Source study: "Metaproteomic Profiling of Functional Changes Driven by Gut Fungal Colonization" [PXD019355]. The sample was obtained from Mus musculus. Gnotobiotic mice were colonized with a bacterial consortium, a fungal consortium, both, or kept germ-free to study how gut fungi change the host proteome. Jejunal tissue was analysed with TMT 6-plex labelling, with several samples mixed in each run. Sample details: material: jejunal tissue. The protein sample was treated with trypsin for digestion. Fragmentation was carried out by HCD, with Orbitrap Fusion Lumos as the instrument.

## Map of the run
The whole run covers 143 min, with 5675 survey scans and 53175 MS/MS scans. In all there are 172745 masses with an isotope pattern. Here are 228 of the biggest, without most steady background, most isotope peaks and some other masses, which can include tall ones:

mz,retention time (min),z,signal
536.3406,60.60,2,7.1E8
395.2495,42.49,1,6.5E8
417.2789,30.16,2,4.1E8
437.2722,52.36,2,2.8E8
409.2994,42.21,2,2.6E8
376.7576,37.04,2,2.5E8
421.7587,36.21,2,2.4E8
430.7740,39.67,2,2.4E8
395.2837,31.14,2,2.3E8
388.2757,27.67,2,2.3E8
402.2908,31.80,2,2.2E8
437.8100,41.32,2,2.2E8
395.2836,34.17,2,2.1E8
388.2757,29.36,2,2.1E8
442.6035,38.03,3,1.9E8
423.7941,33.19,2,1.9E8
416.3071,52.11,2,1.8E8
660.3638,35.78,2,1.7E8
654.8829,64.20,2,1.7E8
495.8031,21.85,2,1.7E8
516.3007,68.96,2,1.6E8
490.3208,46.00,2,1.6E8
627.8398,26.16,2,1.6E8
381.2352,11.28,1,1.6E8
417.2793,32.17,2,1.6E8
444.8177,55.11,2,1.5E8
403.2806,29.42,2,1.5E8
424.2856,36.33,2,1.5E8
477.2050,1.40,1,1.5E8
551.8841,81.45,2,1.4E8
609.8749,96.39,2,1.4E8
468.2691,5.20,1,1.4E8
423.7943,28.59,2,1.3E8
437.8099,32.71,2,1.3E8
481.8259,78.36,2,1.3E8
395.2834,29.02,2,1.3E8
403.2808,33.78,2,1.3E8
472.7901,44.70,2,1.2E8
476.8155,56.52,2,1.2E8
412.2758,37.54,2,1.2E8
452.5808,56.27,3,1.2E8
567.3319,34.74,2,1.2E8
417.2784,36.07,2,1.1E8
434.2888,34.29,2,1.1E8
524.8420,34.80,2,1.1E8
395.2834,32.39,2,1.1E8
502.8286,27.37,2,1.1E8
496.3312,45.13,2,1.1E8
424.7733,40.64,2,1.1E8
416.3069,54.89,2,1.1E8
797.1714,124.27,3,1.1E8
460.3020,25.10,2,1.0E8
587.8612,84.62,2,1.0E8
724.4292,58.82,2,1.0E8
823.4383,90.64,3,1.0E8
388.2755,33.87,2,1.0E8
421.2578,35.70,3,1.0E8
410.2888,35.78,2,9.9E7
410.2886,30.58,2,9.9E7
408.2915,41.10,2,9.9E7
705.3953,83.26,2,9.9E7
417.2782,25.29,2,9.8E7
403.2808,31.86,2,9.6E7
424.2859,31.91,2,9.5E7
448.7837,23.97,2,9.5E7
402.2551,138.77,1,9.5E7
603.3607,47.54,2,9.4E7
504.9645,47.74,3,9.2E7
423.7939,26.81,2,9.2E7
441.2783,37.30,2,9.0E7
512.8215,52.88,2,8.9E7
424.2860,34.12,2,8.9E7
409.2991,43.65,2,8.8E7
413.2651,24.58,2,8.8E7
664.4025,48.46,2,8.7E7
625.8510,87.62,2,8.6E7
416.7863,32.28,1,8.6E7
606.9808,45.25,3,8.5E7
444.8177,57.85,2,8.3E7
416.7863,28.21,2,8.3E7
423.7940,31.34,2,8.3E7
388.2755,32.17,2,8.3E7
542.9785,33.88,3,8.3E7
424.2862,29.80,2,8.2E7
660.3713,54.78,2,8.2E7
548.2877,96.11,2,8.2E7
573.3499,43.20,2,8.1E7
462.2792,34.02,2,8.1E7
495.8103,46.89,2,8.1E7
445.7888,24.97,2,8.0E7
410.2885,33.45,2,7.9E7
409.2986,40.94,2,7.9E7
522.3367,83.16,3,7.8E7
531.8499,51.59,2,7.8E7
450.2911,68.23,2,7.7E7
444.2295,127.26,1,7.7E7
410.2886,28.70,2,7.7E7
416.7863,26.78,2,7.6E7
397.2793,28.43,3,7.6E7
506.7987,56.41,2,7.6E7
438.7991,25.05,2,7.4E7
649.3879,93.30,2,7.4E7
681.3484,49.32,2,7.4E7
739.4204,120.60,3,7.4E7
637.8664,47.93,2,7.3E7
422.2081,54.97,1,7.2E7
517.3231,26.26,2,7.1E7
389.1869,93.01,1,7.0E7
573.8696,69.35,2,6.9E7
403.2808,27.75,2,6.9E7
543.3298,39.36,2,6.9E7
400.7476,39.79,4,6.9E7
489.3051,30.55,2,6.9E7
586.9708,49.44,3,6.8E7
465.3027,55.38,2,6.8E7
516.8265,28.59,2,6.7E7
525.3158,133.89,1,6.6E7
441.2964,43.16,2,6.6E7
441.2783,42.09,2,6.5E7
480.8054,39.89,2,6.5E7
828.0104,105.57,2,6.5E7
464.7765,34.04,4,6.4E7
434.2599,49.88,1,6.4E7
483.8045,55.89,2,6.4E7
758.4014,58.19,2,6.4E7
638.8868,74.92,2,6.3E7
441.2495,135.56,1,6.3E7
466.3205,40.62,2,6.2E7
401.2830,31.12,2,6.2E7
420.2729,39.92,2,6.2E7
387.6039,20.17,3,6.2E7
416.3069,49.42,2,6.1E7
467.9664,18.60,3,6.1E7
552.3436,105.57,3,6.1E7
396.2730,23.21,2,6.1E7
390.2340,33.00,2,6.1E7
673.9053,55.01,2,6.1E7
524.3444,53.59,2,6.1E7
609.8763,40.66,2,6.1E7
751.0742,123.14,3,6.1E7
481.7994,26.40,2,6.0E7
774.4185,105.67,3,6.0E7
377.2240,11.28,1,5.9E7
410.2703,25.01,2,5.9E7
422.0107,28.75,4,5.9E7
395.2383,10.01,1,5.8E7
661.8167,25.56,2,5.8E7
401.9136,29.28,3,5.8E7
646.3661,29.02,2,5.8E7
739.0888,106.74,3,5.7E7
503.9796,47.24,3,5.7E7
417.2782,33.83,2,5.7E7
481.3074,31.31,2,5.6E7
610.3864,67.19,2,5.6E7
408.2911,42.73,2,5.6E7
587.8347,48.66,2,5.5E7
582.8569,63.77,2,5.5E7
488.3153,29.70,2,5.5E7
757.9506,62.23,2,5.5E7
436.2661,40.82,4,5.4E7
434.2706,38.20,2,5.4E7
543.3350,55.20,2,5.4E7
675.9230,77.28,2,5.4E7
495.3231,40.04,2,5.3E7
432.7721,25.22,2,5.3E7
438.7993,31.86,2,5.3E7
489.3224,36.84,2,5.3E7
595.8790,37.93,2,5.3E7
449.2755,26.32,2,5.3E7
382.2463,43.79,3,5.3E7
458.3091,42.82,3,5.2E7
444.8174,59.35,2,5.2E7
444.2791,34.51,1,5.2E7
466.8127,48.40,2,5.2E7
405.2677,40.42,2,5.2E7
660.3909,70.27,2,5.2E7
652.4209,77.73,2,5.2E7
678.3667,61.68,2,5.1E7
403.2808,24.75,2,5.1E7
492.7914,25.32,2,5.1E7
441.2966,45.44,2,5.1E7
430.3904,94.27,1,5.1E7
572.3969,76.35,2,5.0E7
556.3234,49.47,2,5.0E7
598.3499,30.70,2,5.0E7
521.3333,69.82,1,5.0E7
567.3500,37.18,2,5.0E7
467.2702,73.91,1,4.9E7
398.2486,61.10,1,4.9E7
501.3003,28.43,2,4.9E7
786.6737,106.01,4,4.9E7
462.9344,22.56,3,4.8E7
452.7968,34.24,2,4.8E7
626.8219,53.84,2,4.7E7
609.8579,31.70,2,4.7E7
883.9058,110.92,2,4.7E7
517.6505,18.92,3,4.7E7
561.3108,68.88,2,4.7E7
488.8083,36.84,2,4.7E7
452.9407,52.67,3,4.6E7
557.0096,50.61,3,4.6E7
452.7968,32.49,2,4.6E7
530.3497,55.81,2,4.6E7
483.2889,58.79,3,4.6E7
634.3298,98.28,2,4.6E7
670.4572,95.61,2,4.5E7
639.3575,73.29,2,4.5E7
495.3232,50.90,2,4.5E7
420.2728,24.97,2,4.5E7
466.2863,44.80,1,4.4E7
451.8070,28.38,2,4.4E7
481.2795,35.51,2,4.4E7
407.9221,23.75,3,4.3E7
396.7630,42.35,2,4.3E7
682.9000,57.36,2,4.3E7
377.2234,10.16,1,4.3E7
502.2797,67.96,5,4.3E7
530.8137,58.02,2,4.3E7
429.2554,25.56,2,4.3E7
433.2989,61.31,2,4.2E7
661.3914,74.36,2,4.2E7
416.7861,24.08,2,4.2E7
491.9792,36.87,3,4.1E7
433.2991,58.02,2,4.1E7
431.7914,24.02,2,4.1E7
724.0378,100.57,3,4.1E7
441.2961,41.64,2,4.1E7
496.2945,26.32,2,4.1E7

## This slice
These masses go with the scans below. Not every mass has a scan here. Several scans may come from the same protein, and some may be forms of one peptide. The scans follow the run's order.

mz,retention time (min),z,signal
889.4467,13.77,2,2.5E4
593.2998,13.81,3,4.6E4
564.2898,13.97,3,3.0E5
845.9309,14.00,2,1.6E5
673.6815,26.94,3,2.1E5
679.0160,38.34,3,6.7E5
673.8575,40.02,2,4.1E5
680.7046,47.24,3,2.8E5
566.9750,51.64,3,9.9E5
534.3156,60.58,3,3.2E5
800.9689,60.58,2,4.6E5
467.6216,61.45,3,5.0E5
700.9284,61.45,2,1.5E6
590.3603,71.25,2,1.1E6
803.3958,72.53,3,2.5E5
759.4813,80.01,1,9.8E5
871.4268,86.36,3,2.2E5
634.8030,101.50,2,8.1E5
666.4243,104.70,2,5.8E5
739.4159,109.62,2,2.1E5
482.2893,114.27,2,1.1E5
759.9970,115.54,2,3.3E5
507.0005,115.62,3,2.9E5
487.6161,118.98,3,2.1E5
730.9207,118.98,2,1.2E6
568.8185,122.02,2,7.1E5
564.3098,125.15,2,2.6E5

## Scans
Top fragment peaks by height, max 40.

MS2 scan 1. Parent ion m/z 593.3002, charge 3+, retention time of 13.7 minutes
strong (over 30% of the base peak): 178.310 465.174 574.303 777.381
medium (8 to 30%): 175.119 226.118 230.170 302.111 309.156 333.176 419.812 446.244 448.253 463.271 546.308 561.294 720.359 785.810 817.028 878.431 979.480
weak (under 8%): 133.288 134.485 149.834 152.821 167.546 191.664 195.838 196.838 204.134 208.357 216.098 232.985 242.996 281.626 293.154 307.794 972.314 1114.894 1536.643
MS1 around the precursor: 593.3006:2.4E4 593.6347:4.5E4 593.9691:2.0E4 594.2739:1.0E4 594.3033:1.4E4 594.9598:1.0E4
Proposed sequence: (+229.16)-SEQPQTTGGSQATTR
Certainty: 0.99
Protein: Ladinin-1 (Lad1, P57016)
Marked peaks: 175.119 = y1 | 448.253 = y4 | 720.359 = y7 | 777.381 = y8 | 878.431 = y9 | 979.480 = y10 | 446.244 = b2 | 574.303 = b3 | 546.308 = a3 | 216.098 = SQ internal | 226.118 = QP internal | 230.170 = tag ion

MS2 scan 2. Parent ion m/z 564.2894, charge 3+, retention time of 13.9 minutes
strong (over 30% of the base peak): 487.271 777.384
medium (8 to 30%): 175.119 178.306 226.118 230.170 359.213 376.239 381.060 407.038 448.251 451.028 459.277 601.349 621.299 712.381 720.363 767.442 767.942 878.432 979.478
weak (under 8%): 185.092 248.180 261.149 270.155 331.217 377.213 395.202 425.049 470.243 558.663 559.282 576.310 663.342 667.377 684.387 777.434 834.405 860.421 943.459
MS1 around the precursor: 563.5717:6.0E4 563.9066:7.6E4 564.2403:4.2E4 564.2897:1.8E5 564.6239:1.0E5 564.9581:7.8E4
Compared with scan 1, this peptide measures about 87.03 Da lighter. Shared peaks include scan 1's y1, y4, y7, y8, y9 and y10. Moved by the same mass: that scan's b2 to 359.213 (b1 here), b3 to 487.271 (b2 here).
Proposed sequence: (+229.16)-EQPQTTGGSQATTR
Certainty: 0.99
Protein: Ladinin-1 (Lad1, P57016)
Marked peaks: 175.119 = y1 | 377.213 = y3 | 448.251 = y4 | 576.310 = y5 | 663.342 = y6 | 720.363 = y7 | 777.384 = y8 | 878.432 = y9 | 979.478 = y10 | 359.213 = b1 | 487.271 = b2 | 712.381 = b4 | 559.282 = y5-NH3 | 860.421 = y9-H2O | 470.243 = b2-NH3 | 331.217 = a1 | 459.277 = a2 | 684.387 = a4 | 226.118 = QP internal | 230.170 = tag ion

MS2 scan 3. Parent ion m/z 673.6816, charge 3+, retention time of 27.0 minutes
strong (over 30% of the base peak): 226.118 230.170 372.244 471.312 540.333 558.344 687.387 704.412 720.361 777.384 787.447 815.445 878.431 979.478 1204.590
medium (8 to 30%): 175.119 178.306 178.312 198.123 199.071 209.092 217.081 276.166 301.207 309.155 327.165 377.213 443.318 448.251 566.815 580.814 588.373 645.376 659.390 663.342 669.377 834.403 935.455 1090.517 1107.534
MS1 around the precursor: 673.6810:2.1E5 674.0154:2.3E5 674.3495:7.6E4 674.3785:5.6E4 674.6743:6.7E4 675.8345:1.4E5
Against scan 1, this peptide measures about 241.14 Da heavier. The peaks in common include scan 1's y1, y4, y7, y8, y9 and y10. Moved by the same mass: that scan's b2 to 687.387 (b5 here), b3 to 815.445 (b6 here).
Proposed sequence: (+229.16)-AAVSEQPQTTGGSQATTR
Certainty: 0.99
Protein: Ladinin-1 (Lad1, P57016)
Marked peaks: 175.119 = y1 | 276.166 = y2 | 377.213 = y3 | 448.251 = y4 | 663.342 = y6 | 720.361 = y7 | 777.384 = y8 | 878.431 = y9 | 979.478 = y10 | 1107.534 = y11 | 1204.590 = y12 | 301.207 = b1 | 372.244 = b2 | 471.312 = b3 | 558.344 = b4 | 687.387 = b5 | 815.445 = b6 | 1090.517 = y11-NH3 | 540.333 = b4-H2O | 669.377 = b5-H2O | 443.318 = a3 | 659.390 = a5 | 787.447 = a6 | 198.123 = QP-CO internal | 199.071 = SE-H2O internal | 217.081 = SE internal | 226.118 = QP internal | 309.155 = PQT-H2O internal | 327.165 = PQT internal | 230.170 = tag ion

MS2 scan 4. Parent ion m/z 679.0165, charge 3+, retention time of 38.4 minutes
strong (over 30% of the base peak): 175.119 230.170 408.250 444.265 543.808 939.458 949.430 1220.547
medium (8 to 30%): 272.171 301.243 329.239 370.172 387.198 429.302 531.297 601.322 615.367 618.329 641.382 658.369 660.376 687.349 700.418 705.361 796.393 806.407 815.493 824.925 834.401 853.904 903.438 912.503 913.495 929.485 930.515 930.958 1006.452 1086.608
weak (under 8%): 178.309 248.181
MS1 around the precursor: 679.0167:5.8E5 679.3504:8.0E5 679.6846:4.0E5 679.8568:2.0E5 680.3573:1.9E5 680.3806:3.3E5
Proposed sequence: (+229.16)-VDSSSEDGVDAK(+229.16)PDR
Certainty: 0.99
Protein: Caspase-7 (Casp7, P97864)
Marked peaks: 175.119 = y1 | 387.198 = y3 | 815.493 = y5 | 408.250 = y5++ | 930.515 = y6 | 1086.608 = y8 | 543.808 = y8++ | 601.322 = y9++ | 796.393 = y13++ | 853.904 = y14++ | 329.239 = b1 | 444.265 = b2 | 531.297 = b3 | 618.329 = b4 | 705.361 = b5 | 834.401 = b6 | 949.430 = b7 | 1006.452 = b8 | 1220.547 = b10 | 824.925 = b12++ | 930.958 = b14++ | 370.172 = y3-NH3 | 912.503 = y6-H2O | 913.495 = y6-NH3 | 687.349 = b5-H2O | 301.243 = a1 | 806.407 = a6 | 429.302 = AK(+229.16) internal | 641.382 = DAK(+229.16)P internal | 230.170 = tag ion

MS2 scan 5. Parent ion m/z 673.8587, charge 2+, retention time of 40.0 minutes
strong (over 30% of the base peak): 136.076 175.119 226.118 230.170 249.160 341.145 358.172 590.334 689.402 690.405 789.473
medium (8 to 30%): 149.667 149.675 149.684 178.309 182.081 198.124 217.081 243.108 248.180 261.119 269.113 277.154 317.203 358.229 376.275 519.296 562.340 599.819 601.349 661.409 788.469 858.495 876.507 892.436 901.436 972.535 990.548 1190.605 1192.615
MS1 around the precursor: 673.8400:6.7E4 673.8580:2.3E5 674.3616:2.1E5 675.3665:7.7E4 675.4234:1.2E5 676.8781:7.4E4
Proposed sequence: (+229.16)-STTAVVSNPQN
Certainty: 0.99
Protein: Transthyretin (Ttr, P07309)
Marked peaks: 261.119 = y2 | 358.172 = y3 | 317.203 = b1 | 519.296 = b3 | 590.334 = b4 | 689.402 = b5 | 788.469 = b6 | 243.108 = y2-H2O | 341.145 = y3-NH3 | 562.340 = a4 | 661.409 = a5 | 230.170 = tag ion

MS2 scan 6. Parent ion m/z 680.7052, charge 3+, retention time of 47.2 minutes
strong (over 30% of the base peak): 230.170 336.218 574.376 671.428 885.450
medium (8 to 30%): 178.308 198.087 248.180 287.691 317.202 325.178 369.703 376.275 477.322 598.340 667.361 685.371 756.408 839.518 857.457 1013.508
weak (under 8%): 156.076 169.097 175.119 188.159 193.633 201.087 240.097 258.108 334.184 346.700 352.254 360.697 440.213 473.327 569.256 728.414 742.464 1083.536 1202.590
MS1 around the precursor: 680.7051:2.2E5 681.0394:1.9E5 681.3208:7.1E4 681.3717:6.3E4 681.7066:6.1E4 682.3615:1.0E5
Proposed sequence: (+229.16)-SPPSSAEQSTPAPPTK(+229.16)
Certainty: 0.99
Protein: Ladinin-1 (Lad1, P57016)
Marked peaks: 376.275 = y1 | 477.322 = y2 | 574.376 = y3 | 287.691 = y3++ | 671.428 = y4 | 336.218 = y4++ | 742.464 = y5 | 839.518 = y6 | 317.202 = b1 | 598.340 = b4 | 685.371 = b5 | 756.408 = b6 | 885.450 = b7 | 1013.508 = b8 | 667.361 = b5-H2O | 728.414 = a6 | 857.457 = a7 | 169.097 = PA internal | 201.087 = AE internal | 240.097 = EQ-H2O internal | 258.108 = EQ internal | 440.213 = PPSSA internal | 569.256 = PPSSAE internal | 230.170 = tag ion

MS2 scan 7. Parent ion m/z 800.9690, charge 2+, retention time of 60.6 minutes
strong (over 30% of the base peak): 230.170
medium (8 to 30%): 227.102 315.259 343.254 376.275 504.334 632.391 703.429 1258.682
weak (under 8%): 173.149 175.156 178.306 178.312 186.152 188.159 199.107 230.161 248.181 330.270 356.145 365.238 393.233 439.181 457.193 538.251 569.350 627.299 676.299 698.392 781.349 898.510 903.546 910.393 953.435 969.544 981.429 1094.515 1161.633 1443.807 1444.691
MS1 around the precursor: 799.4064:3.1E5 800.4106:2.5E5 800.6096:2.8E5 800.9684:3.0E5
Proposed sequence: (+229.16)-LPEETVAQQK(+229.16)
Certainty: 0.99
Protein: Ladinin-1 (Lad1, P57016)
Marked peaks: 376.275 = y1 | 504.334 = y2 | 632.391 = y3 | 703.429 = y4 | 903.546 = y6 | 1161.633 = y8 | 1258.682 = y9 | 343.254 = b1 | 569.350 = b3 | 698.392 = b4 | 898.510 = b6 | 969.544 = b7 | 315.259 = a1 | 199.107 = PE-CO internal | 227.102 = PE internal | 356.145 = PEE internal | 457.193 = PEET internal | 627.299 = PEETVA internal | 230.170 = tag ion

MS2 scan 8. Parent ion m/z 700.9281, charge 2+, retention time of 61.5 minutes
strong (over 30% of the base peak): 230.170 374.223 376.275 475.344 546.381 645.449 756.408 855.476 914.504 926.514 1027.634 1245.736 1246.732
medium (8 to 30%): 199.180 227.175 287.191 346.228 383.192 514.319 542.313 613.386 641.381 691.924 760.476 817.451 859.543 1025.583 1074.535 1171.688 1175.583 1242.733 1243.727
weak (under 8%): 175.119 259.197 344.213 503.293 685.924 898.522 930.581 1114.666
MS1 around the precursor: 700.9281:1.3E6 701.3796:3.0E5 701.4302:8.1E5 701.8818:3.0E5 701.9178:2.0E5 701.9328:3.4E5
Proposed sequence: (+229.16)-GSPAVDVAVK(+229.16)
Certainty: 0.99
Protein: Transthyretin (Ttr, P07309)
Marked peaks: 376.275 = y1 | 475.344 = y2 | 546.381 = y3 | 645.449 = y4 | 760.476 = y5 | 859.543 = y6 | 930.581 = y7 | 1027.634 = y8 | 514.319 = y8++ | 1114.666 = y9 | 287.191 = b1 | 374.223 = b2 | 542.313 = b4 | 641.381 = b5 | 756.408 = b6 | 855.476 = b7 | 926.514 = b8 | 1025.583 = b9 | 259.197 = a1 | 346.228 = a2 | 613.386 = a5 | 898.522 = a8 | 691.924 = prec-H2O++ | 383.192 = PAVD internal | 230.170 = tag ion

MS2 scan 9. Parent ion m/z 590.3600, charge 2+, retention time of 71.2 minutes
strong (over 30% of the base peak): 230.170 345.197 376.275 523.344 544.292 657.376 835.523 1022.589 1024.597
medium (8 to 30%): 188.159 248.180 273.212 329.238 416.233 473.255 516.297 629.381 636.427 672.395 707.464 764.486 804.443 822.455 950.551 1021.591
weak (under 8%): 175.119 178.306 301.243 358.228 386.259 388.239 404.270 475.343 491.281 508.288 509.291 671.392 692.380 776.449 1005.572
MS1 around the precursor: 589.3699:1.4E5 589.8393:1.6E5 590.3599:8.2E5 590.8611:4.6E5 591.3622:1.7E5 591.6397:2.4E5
Proposed sequence: (+229.16)-DAGALFK(+229.16)
Certainty: 0.99
Protein: Caspase-7 (Casp7, P97864)
Marked peaks: 376.275 = y1 | 523.344 = y2 | 636.427 = y3 | 707.464 = y4 | 764.486 = y5 | 835.523 = y6 | 345.197 = b1 | 416.233 = b2 | 473.255 = b3 | 544.292 = b4 | 657.376 = b5 | 804.443 = b6 | 388.239 = a2 | 516.297 = a4 | 629.381 = a5 | 776.449 = a6 | 230.170 = tag ion

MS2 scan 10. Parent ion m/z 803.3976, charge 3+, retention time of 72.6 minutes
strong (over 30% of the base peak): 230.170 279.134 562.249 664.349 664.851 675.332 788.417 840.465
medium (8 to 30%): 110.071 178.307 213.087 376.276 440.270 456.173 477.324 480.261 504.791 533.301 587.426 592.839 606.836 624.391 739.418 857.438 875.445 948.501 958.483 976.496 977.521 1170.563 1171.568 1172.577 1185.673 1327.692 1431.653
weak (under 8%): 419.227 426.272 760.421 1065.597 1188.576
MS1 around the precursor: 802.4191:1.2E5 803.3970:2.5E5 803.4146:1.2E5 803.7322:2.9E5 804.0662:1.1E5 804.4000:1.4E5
Proposed sequence: (+229.16)-GC(+57.02)DLISTPDQDHTDFTK(+229.16)
Certainty: 0.99
Protein: Thiamine pyrophosphokinase 1 (Tpk1, Q9R0M5)
Marked peaks: 376.276 = y1 | 477.324 = y2 | 624.391 = y3 | 739.418 = y4 | 840.465 = y5 | 977.521 = y6 | 562.249 = b3 | 675.332 = b4 | 788.417 = b5 | 875.445 = b6 | 976.496 = b7 | 1188.576 = b9 | 1431.653 = b11 | 480.261 = y6-H2O++ | 857.438 = b6-H2O | 958.483 = b7-H2O | 1170.563 = b9-H2O | 419.227 = a2 | 760.421 = a5 | 948.501 = a7 | 213.087 = PD internal | 456.173 = PDQD internal | 110.071 = immonium H | 230.170 = tag ion

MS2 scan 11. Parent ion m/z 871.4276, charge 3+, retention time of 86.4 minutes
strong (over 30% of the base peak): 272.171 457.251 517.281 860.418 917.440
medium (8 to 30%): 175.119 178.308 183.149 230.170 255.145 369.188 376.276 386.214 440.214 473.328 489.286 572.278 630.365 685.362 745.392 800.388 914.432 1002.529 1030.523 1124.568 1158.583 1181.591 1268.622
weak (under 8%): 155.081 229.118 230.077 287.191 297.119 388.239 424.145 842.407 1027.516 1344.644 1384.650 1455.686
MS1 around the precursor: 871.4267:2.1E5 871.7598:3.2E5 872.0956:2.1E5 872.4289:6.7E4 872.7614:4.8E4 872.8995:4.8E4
Proposed sequence: (+229.16)-GTELDDGIQADSGPINDIDANPR
Certainty: 0.99
Protein: Caspase-7 (Casp7, P97864)
Marked peaks: 175.119 = y1 | 272.171 = y2 | 386.214 = y3 | 457.251 = y4 | 572.278 = y5 | 685.362 = y6 | 800.388 = y7 | 914.432 = y8 | 1027.516 = y9 | 1124.568 = y10 | 1181.591 = y11 | 1268.622 = y12 | 287.191 = b1 | 388.239 = b2 | 517.281 = b3 | 630.365 = b4 | 745.392 = b5 | 860.418 = b6 | 917.440 = b7 | 1030.523 = b8 | 1158.583 = b9 | 1344.644 = b11 | 255.145 = y2-NH3 | 369.188 = y3-NH3 | 842.407 = b6-H2O | 489.286 = a3 | 1002.529 = a8 | 155.081 = GP internal | 229.118 = LD internal | 230.077 = ND internal | 440.214 = PIND internal | 230.170 = tag ion

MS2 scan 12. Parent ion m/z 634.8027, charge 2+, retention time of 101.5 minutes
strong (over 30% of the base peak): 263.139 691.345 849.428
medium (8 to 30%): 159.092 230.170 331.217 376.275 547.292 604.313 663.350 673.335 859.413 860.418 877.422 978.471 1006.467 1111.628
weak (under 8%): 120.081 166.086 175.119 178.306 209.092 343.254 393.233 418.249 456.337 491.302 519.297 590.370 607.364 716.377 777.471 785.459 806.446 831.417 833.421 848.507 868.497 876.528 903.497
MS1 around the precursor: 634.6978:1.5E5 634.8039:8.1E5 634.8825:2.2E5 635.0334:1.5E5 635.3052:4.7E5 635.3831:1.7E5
Proposed sequence: (+229.16)-TSEGSWEPF
Certainty: 0.99
Protein: Transthyretin (Ttr, P07309)
Marked peaks: 166.086 = y1 | 263.139 = y2 | 331.217 = b1 | 418.249 = b2 | 547.292 = b3 | 604.313 = b4 | 691.345 = b5 | 877.422 = b6 | 1006.467 = b7 | 673.335 = b5-H2O | 859.413 = b6-H2O | 519.297 = a3 | 663.350 = a5 | 849.428 = a6 | 978.471 = a7 | 120.081 = immonium F | 159.092 = immonium W | 230.170 = tag ion | 860.418 = b6-H2O isotope

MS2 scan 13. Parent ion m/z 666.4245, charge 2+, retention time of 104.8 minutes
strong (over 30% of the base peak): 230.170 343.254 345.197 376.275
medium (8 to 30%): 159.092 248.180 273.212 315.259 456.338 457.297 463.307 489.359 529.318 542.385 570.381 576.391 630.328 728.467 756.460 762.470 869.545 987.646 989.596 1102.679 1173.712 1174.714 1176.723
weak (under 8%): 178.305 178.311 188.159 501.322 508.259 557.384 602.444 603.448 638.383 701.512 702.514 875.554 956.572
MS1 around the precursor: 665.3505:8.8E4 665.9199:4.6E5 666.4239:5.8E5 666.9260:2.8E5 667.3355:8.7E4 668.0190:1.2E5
Proposed sequence: (+229.16)-LNLWISK(+229.16)
Certainty: 0.99
Protein: Ladinin-1 (Lad1, P57016)
Marked peaks: 376.275 = y1 | 463.307 = y2 | 576.391 = y3 | 762.470 = y4 | 875.554 = y5 | 989.596 = y6 | 343.254 = b1 | 457.297 = b2 | 570.381 = b3 | 756.460 = b4 | 869.545 = b5 | 956.572 = b6 | 315.259 = a1 | 542.385 = a3 | 728.467 = a4 | 159.092 = immonium W | 230.170 = tag ion

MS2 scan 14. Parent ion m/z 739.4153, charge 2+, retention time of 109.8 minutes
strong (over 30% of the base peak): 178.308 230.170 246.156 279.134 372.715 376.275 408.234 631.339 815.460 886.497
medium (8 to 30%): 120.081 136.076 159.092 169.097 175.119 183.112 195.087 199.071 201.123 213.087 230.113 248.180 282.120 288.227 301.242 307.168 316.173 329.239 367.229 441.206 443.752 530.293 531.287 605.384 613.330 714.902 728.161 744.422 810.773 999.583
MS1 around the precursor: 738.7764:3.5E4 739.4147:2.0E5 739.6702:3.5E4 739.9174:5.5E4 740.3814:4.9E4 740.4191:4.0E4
Proposed sequence: (+229.16)-HYTIAALLSPY
Certainty: 0.99
Protein: Transthyretin (Ttr, P07309)
Marked peaks: 279.134 = y2 | 367.229 = b1 | 530.293 = b2 | 631.339 = b3 | 744.422 = b4 | 815.460 = b5 | 408.234 = b5++ | 886.497 = b6 | 443.752 = b6++ | 999.583 = b7 | 613.330 = b3-H2O | 183.112 = LS-H2O internal | 201.123 = LS internal | 136.076 = immonium Y | 230.170 = tag ion

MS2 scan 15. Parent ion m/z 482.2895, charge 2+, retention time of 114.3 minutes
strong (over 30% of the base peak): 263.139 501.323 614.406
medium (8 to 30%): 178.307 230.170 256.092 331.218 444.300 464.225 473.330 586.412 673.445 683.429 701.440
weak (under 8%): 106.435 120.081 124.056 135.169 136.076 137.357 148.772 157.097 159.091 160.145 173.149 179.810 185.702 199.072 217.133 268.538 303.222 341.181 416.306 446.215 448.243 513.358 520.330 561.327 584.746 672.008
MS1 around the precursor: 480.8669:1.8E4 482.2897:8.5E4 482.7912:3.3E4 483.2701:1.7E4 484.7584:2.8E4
Proposed sequence: (+229.16)-TLGISPF
Certainty: 0.95
Protein: Transthyretin (Ttr, P07309)
Marked peaks: 263.139 = y2 | 331.218 = b1 | 444.300 = b2 | 501.323 = b3 | 614.406 = b4 | 701.440 = b5 | 683.429 = b5-H2O | 303.222 = a1 | 416.306 = a2 | 473.330 = a3 | 586.412 = a4 | 673.445 = a5 | 120.081 = immonium F | 230.170 = tag ion

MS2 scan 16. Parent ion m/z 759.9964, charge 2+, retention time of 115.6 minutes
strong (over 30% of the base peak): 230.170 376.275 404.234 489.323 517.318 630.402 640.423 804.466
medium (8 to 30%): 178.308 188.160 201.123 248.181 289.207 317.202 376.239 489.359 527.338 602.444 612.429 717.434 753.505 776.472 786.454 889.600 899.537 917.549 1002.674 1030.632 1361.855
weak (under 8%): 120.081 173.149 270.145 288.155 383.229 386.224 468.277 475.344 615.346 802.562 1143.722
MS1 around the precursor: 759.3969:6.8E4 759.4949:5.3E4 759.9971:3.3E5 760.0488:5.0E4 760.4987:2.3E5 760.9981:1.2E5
Proposed sequence: (+229.16)-SSIISSILLK(+229.16)
Certainty: 0.99
Protein: Caspase-7 (Casp7, P97864)
Marked peaks: 376.275 = y1 | 489.359 = y2 | 602.444 = y3 | 802.562 = y5 | 889.600 = y6 | 1002.674 = y7 | 317.202 = b1 | 404.234 = b2 | 517.318 = b3 | 630.402 = b4 | 717.434 = b5 | 804.466 = b6 | 917.549 = b7 | 1030.632 = b8 | 1143.722 = b9 | 386.224 = b2-H2O | 786.454 = b6-H2O | 899.537 = b7-H2O | 289.207 = a1 | 376.239 = a2 | 489.323 = a3 | 776.472 = a6 | 201.123 = SI internal | 270.145 = ISS-H2O internal | 288.155 = ISS internal | 230.170 = tag ion

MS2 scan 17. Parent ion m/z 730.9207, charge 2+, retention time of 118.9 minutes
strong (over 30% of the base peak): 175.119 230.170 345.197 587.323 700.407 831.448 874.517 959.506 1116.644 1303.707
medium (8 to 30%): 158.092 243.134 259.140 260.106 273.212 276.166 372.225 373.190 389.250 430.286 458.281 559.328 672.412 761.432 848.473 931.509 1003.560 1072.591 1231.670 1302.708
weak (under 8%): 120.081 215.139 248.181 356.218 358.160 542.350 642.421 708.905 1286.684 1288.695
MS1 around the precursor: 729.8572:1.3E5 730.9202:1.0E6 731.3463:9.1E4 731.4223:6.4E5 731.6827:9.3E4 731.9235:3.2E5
Proposed sequence: (+229.16)-DLEIMQILTR
Certainty: 0.99
Protein: Caspase-7 (Casp7, P97864)
Marked peaks: 175.119 = y1 | 276.166 = y2 | 389.250 = y3 | 761.432 = y6 | 874.517 = y7 | 1003.560 = y8 | 1116.644 = y9 | 345.197 = b1 | 458.281 = b2 | 587.323 = b3 | 700.407 = b4 | 831.448 = b5 | 959.506 = b6 | 1072.591 = b7 | 158.092 = y1-NH3 | 259.140 = y2-NH3 | 372.225 = y3-NH3 | 430.286 = a2 | 559.328 = a3 | 672.412 = a4 | 931.509 = a6 | 215.139 = LT internal | 243.134 = LE internal | 260.106 = MQ internal | 356.218 = LEI internal | 373.190 = IMQ internal | 230.170 = tag ion

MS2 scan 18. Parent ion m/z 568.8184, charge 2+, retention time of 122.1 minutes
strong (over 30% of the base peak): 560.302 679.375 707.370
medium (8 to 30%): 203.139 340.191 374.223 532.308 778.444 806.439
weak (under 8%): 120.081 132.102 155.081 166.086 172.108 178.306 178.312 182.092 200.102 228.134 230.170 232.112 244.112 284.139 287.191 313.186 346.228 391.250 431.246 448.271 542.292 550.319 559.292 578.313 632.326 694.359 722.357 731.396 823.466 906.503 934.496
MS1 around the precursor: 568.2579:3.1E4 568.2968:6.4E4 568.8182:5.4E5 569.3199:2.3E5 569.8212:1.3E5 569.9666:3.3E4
Proposed sequence: (+229.16)-GSWFVQAL
Certainty: 0.99
Protein: Caspase-7 (Casp7, P97864)
Marked peaks: 132.102 = y1 | 203.139 = y2 | 287.191 = b1 | 374.223 = b2 | 560.302 = b3 | 707.370 = b4 | 806.439 = b5 | 934.496 = b6 | 313.186 = y3-H2O | 542.292 = b3-H2O | 346.228 = a2 | 532.308 = a3 | 679.375 = a4 | 778.444 = a5 | 906.503 = a6 | 172.108 = QA-CO internal | 200.102 = QA internal | 228.134 = VQ internal | 120.081 = immonium F | 230.170 = tag ion

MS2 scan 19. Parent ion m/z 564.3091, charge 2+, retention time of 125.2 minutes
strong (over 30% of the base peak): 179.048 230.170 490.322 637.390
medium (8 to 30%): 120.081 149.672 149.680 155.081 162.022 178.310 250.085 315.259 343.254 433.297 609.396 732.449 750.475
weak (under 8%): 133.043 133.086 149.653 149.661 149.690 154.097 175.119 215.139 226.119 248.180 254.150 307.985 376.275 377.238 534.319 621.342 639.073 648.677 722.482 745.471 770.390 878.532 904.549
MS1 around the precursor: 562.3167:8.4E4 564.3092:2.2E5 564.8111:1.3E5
Proposed sequence: (+229.16)-LFFIQAC(+57.02)
Certainty: 0.50
Runners-up: (+229.16)-IFFIQAC(+57.02) (0.50)
Mass alone cannot separate the I and L versions.
Protein: Caspase-7 (Casp7, P97864) (or a close relative)
Marked peaks, taking the likeliest candidate: 179.048 = y1 | 250.085 = y2 | 343.254 = b1 | 490.322 = b2 | 637.390 = b3 | 750.475 = b4 | 878.532 = b5 | 315.259 = a1 | 609.396 = a3 | 722.482 = a4 | 120.081 = immonium F | 133.043 = immonium C(cam) | 230.170 = tag ion

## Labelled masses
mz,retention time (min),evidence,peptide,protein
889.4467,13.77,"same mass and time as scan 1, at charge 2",(+229.16)-SEQPQTTGGSQATTR,Lad1
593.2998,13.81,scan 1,(+229.16)-SEQPQTTGGSQATTR,Lad1
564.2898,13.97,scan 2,(+229.16)-EQPQTTGGSQATTR,Lad1
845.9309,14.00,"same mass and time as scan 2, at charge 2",(+229.16)-EQPQTTGGSQATTR,Lad1
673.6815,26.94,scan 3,(+229.16)-AAVSEQPQTTGGSQATTR,Lad1
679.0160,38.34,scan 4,(+229.16)-VDSSSEDGVDAK(+229.16)PDR,Casp7
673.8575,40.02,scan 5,(+229.16)-STTAVVSNPQN,Ttr
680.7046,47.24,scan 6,(+229.16)-SPPSSAEQSTPAPPTK(+229.16),Lad1
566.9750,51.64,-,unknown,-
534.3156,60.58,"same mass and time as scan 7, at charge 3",(+229.16)-LPEETVAQQK(+229.16),Lad1
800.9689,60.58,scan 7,(+229.16)-LPEETVAQQK(+229.16),Lad1
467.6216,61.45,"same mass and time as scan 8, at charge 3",(+229.16)-GSPAVDVAVK(+229.16),Ttr
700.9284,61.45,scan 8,(+229.16)-GSPAVDVAVK(+229.16),Ttr
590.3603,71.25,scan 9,(+229.16)-DAGALFK(+229.16),Casp7
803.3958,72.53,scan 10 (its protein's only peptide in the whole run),(+229.16)-GC(+57.02)DLISTPDQDHTDFTK(+229.16),Tpk1 (rests on one peptide)
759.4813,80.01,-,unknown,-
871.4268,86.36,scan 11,(+229.16)-GTELDDGIQADSGPINDIDANPR,Casp7
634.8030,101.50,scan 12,(+229.16)-TSEGSWEPF,Ttr
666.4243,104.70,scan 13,(+229.16)-LNLWISK(+229.16),Lad1
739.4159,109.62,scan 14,(+229.16)-HYTIAALLSPY,Ttr
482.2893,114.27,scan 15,(+229.16)-TLGISPF,Ttr
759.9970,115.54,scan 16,(+229.16)-SSIISSILLK(+229.16),Casp7
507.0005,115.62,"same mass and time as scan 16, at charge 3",(+229.16)-SSIISSILLK(+229.16),Casp7
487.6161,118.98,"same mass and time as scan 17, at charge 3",(+229.16)-DLEIMQILTR,Casp7
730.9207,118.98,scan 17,(+229.16)-DLEIMQILTR,Casp7
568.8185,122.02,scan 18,(+229.16)-GSWFVQAL,Casp7
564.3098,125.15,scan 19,(+229.16)-LFFIQAC(+57.02) (I or L uncertain),Casp7 (or a close relative)

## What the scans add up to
- Scans 1, 2, 3, 6, 7 and 13: 6 peptides of Ladinin-1 (Lad1, P57016). These scans cover residues 171-180, 300-317, 328-343 and 486-492 of its 528 residues.
- Scans 4, 9, 11, 16, 17, 18 and 19: 7 peptides of Caspase-7 (Casp7, P97864). These scans cover residues 14-38, 93-99, 180-186, 188-210, 238-245 and 255-264 of its 303 residues. 1 of the peptides could also come from a close relative.
- Scans 5, 8, 12, 14 and 15: 5 peptides of Transthyretin (Ttr, P07309). These scans cover residues 42-51, 56-64, 101-107, 124-134 and 137-147 of its 147 residues.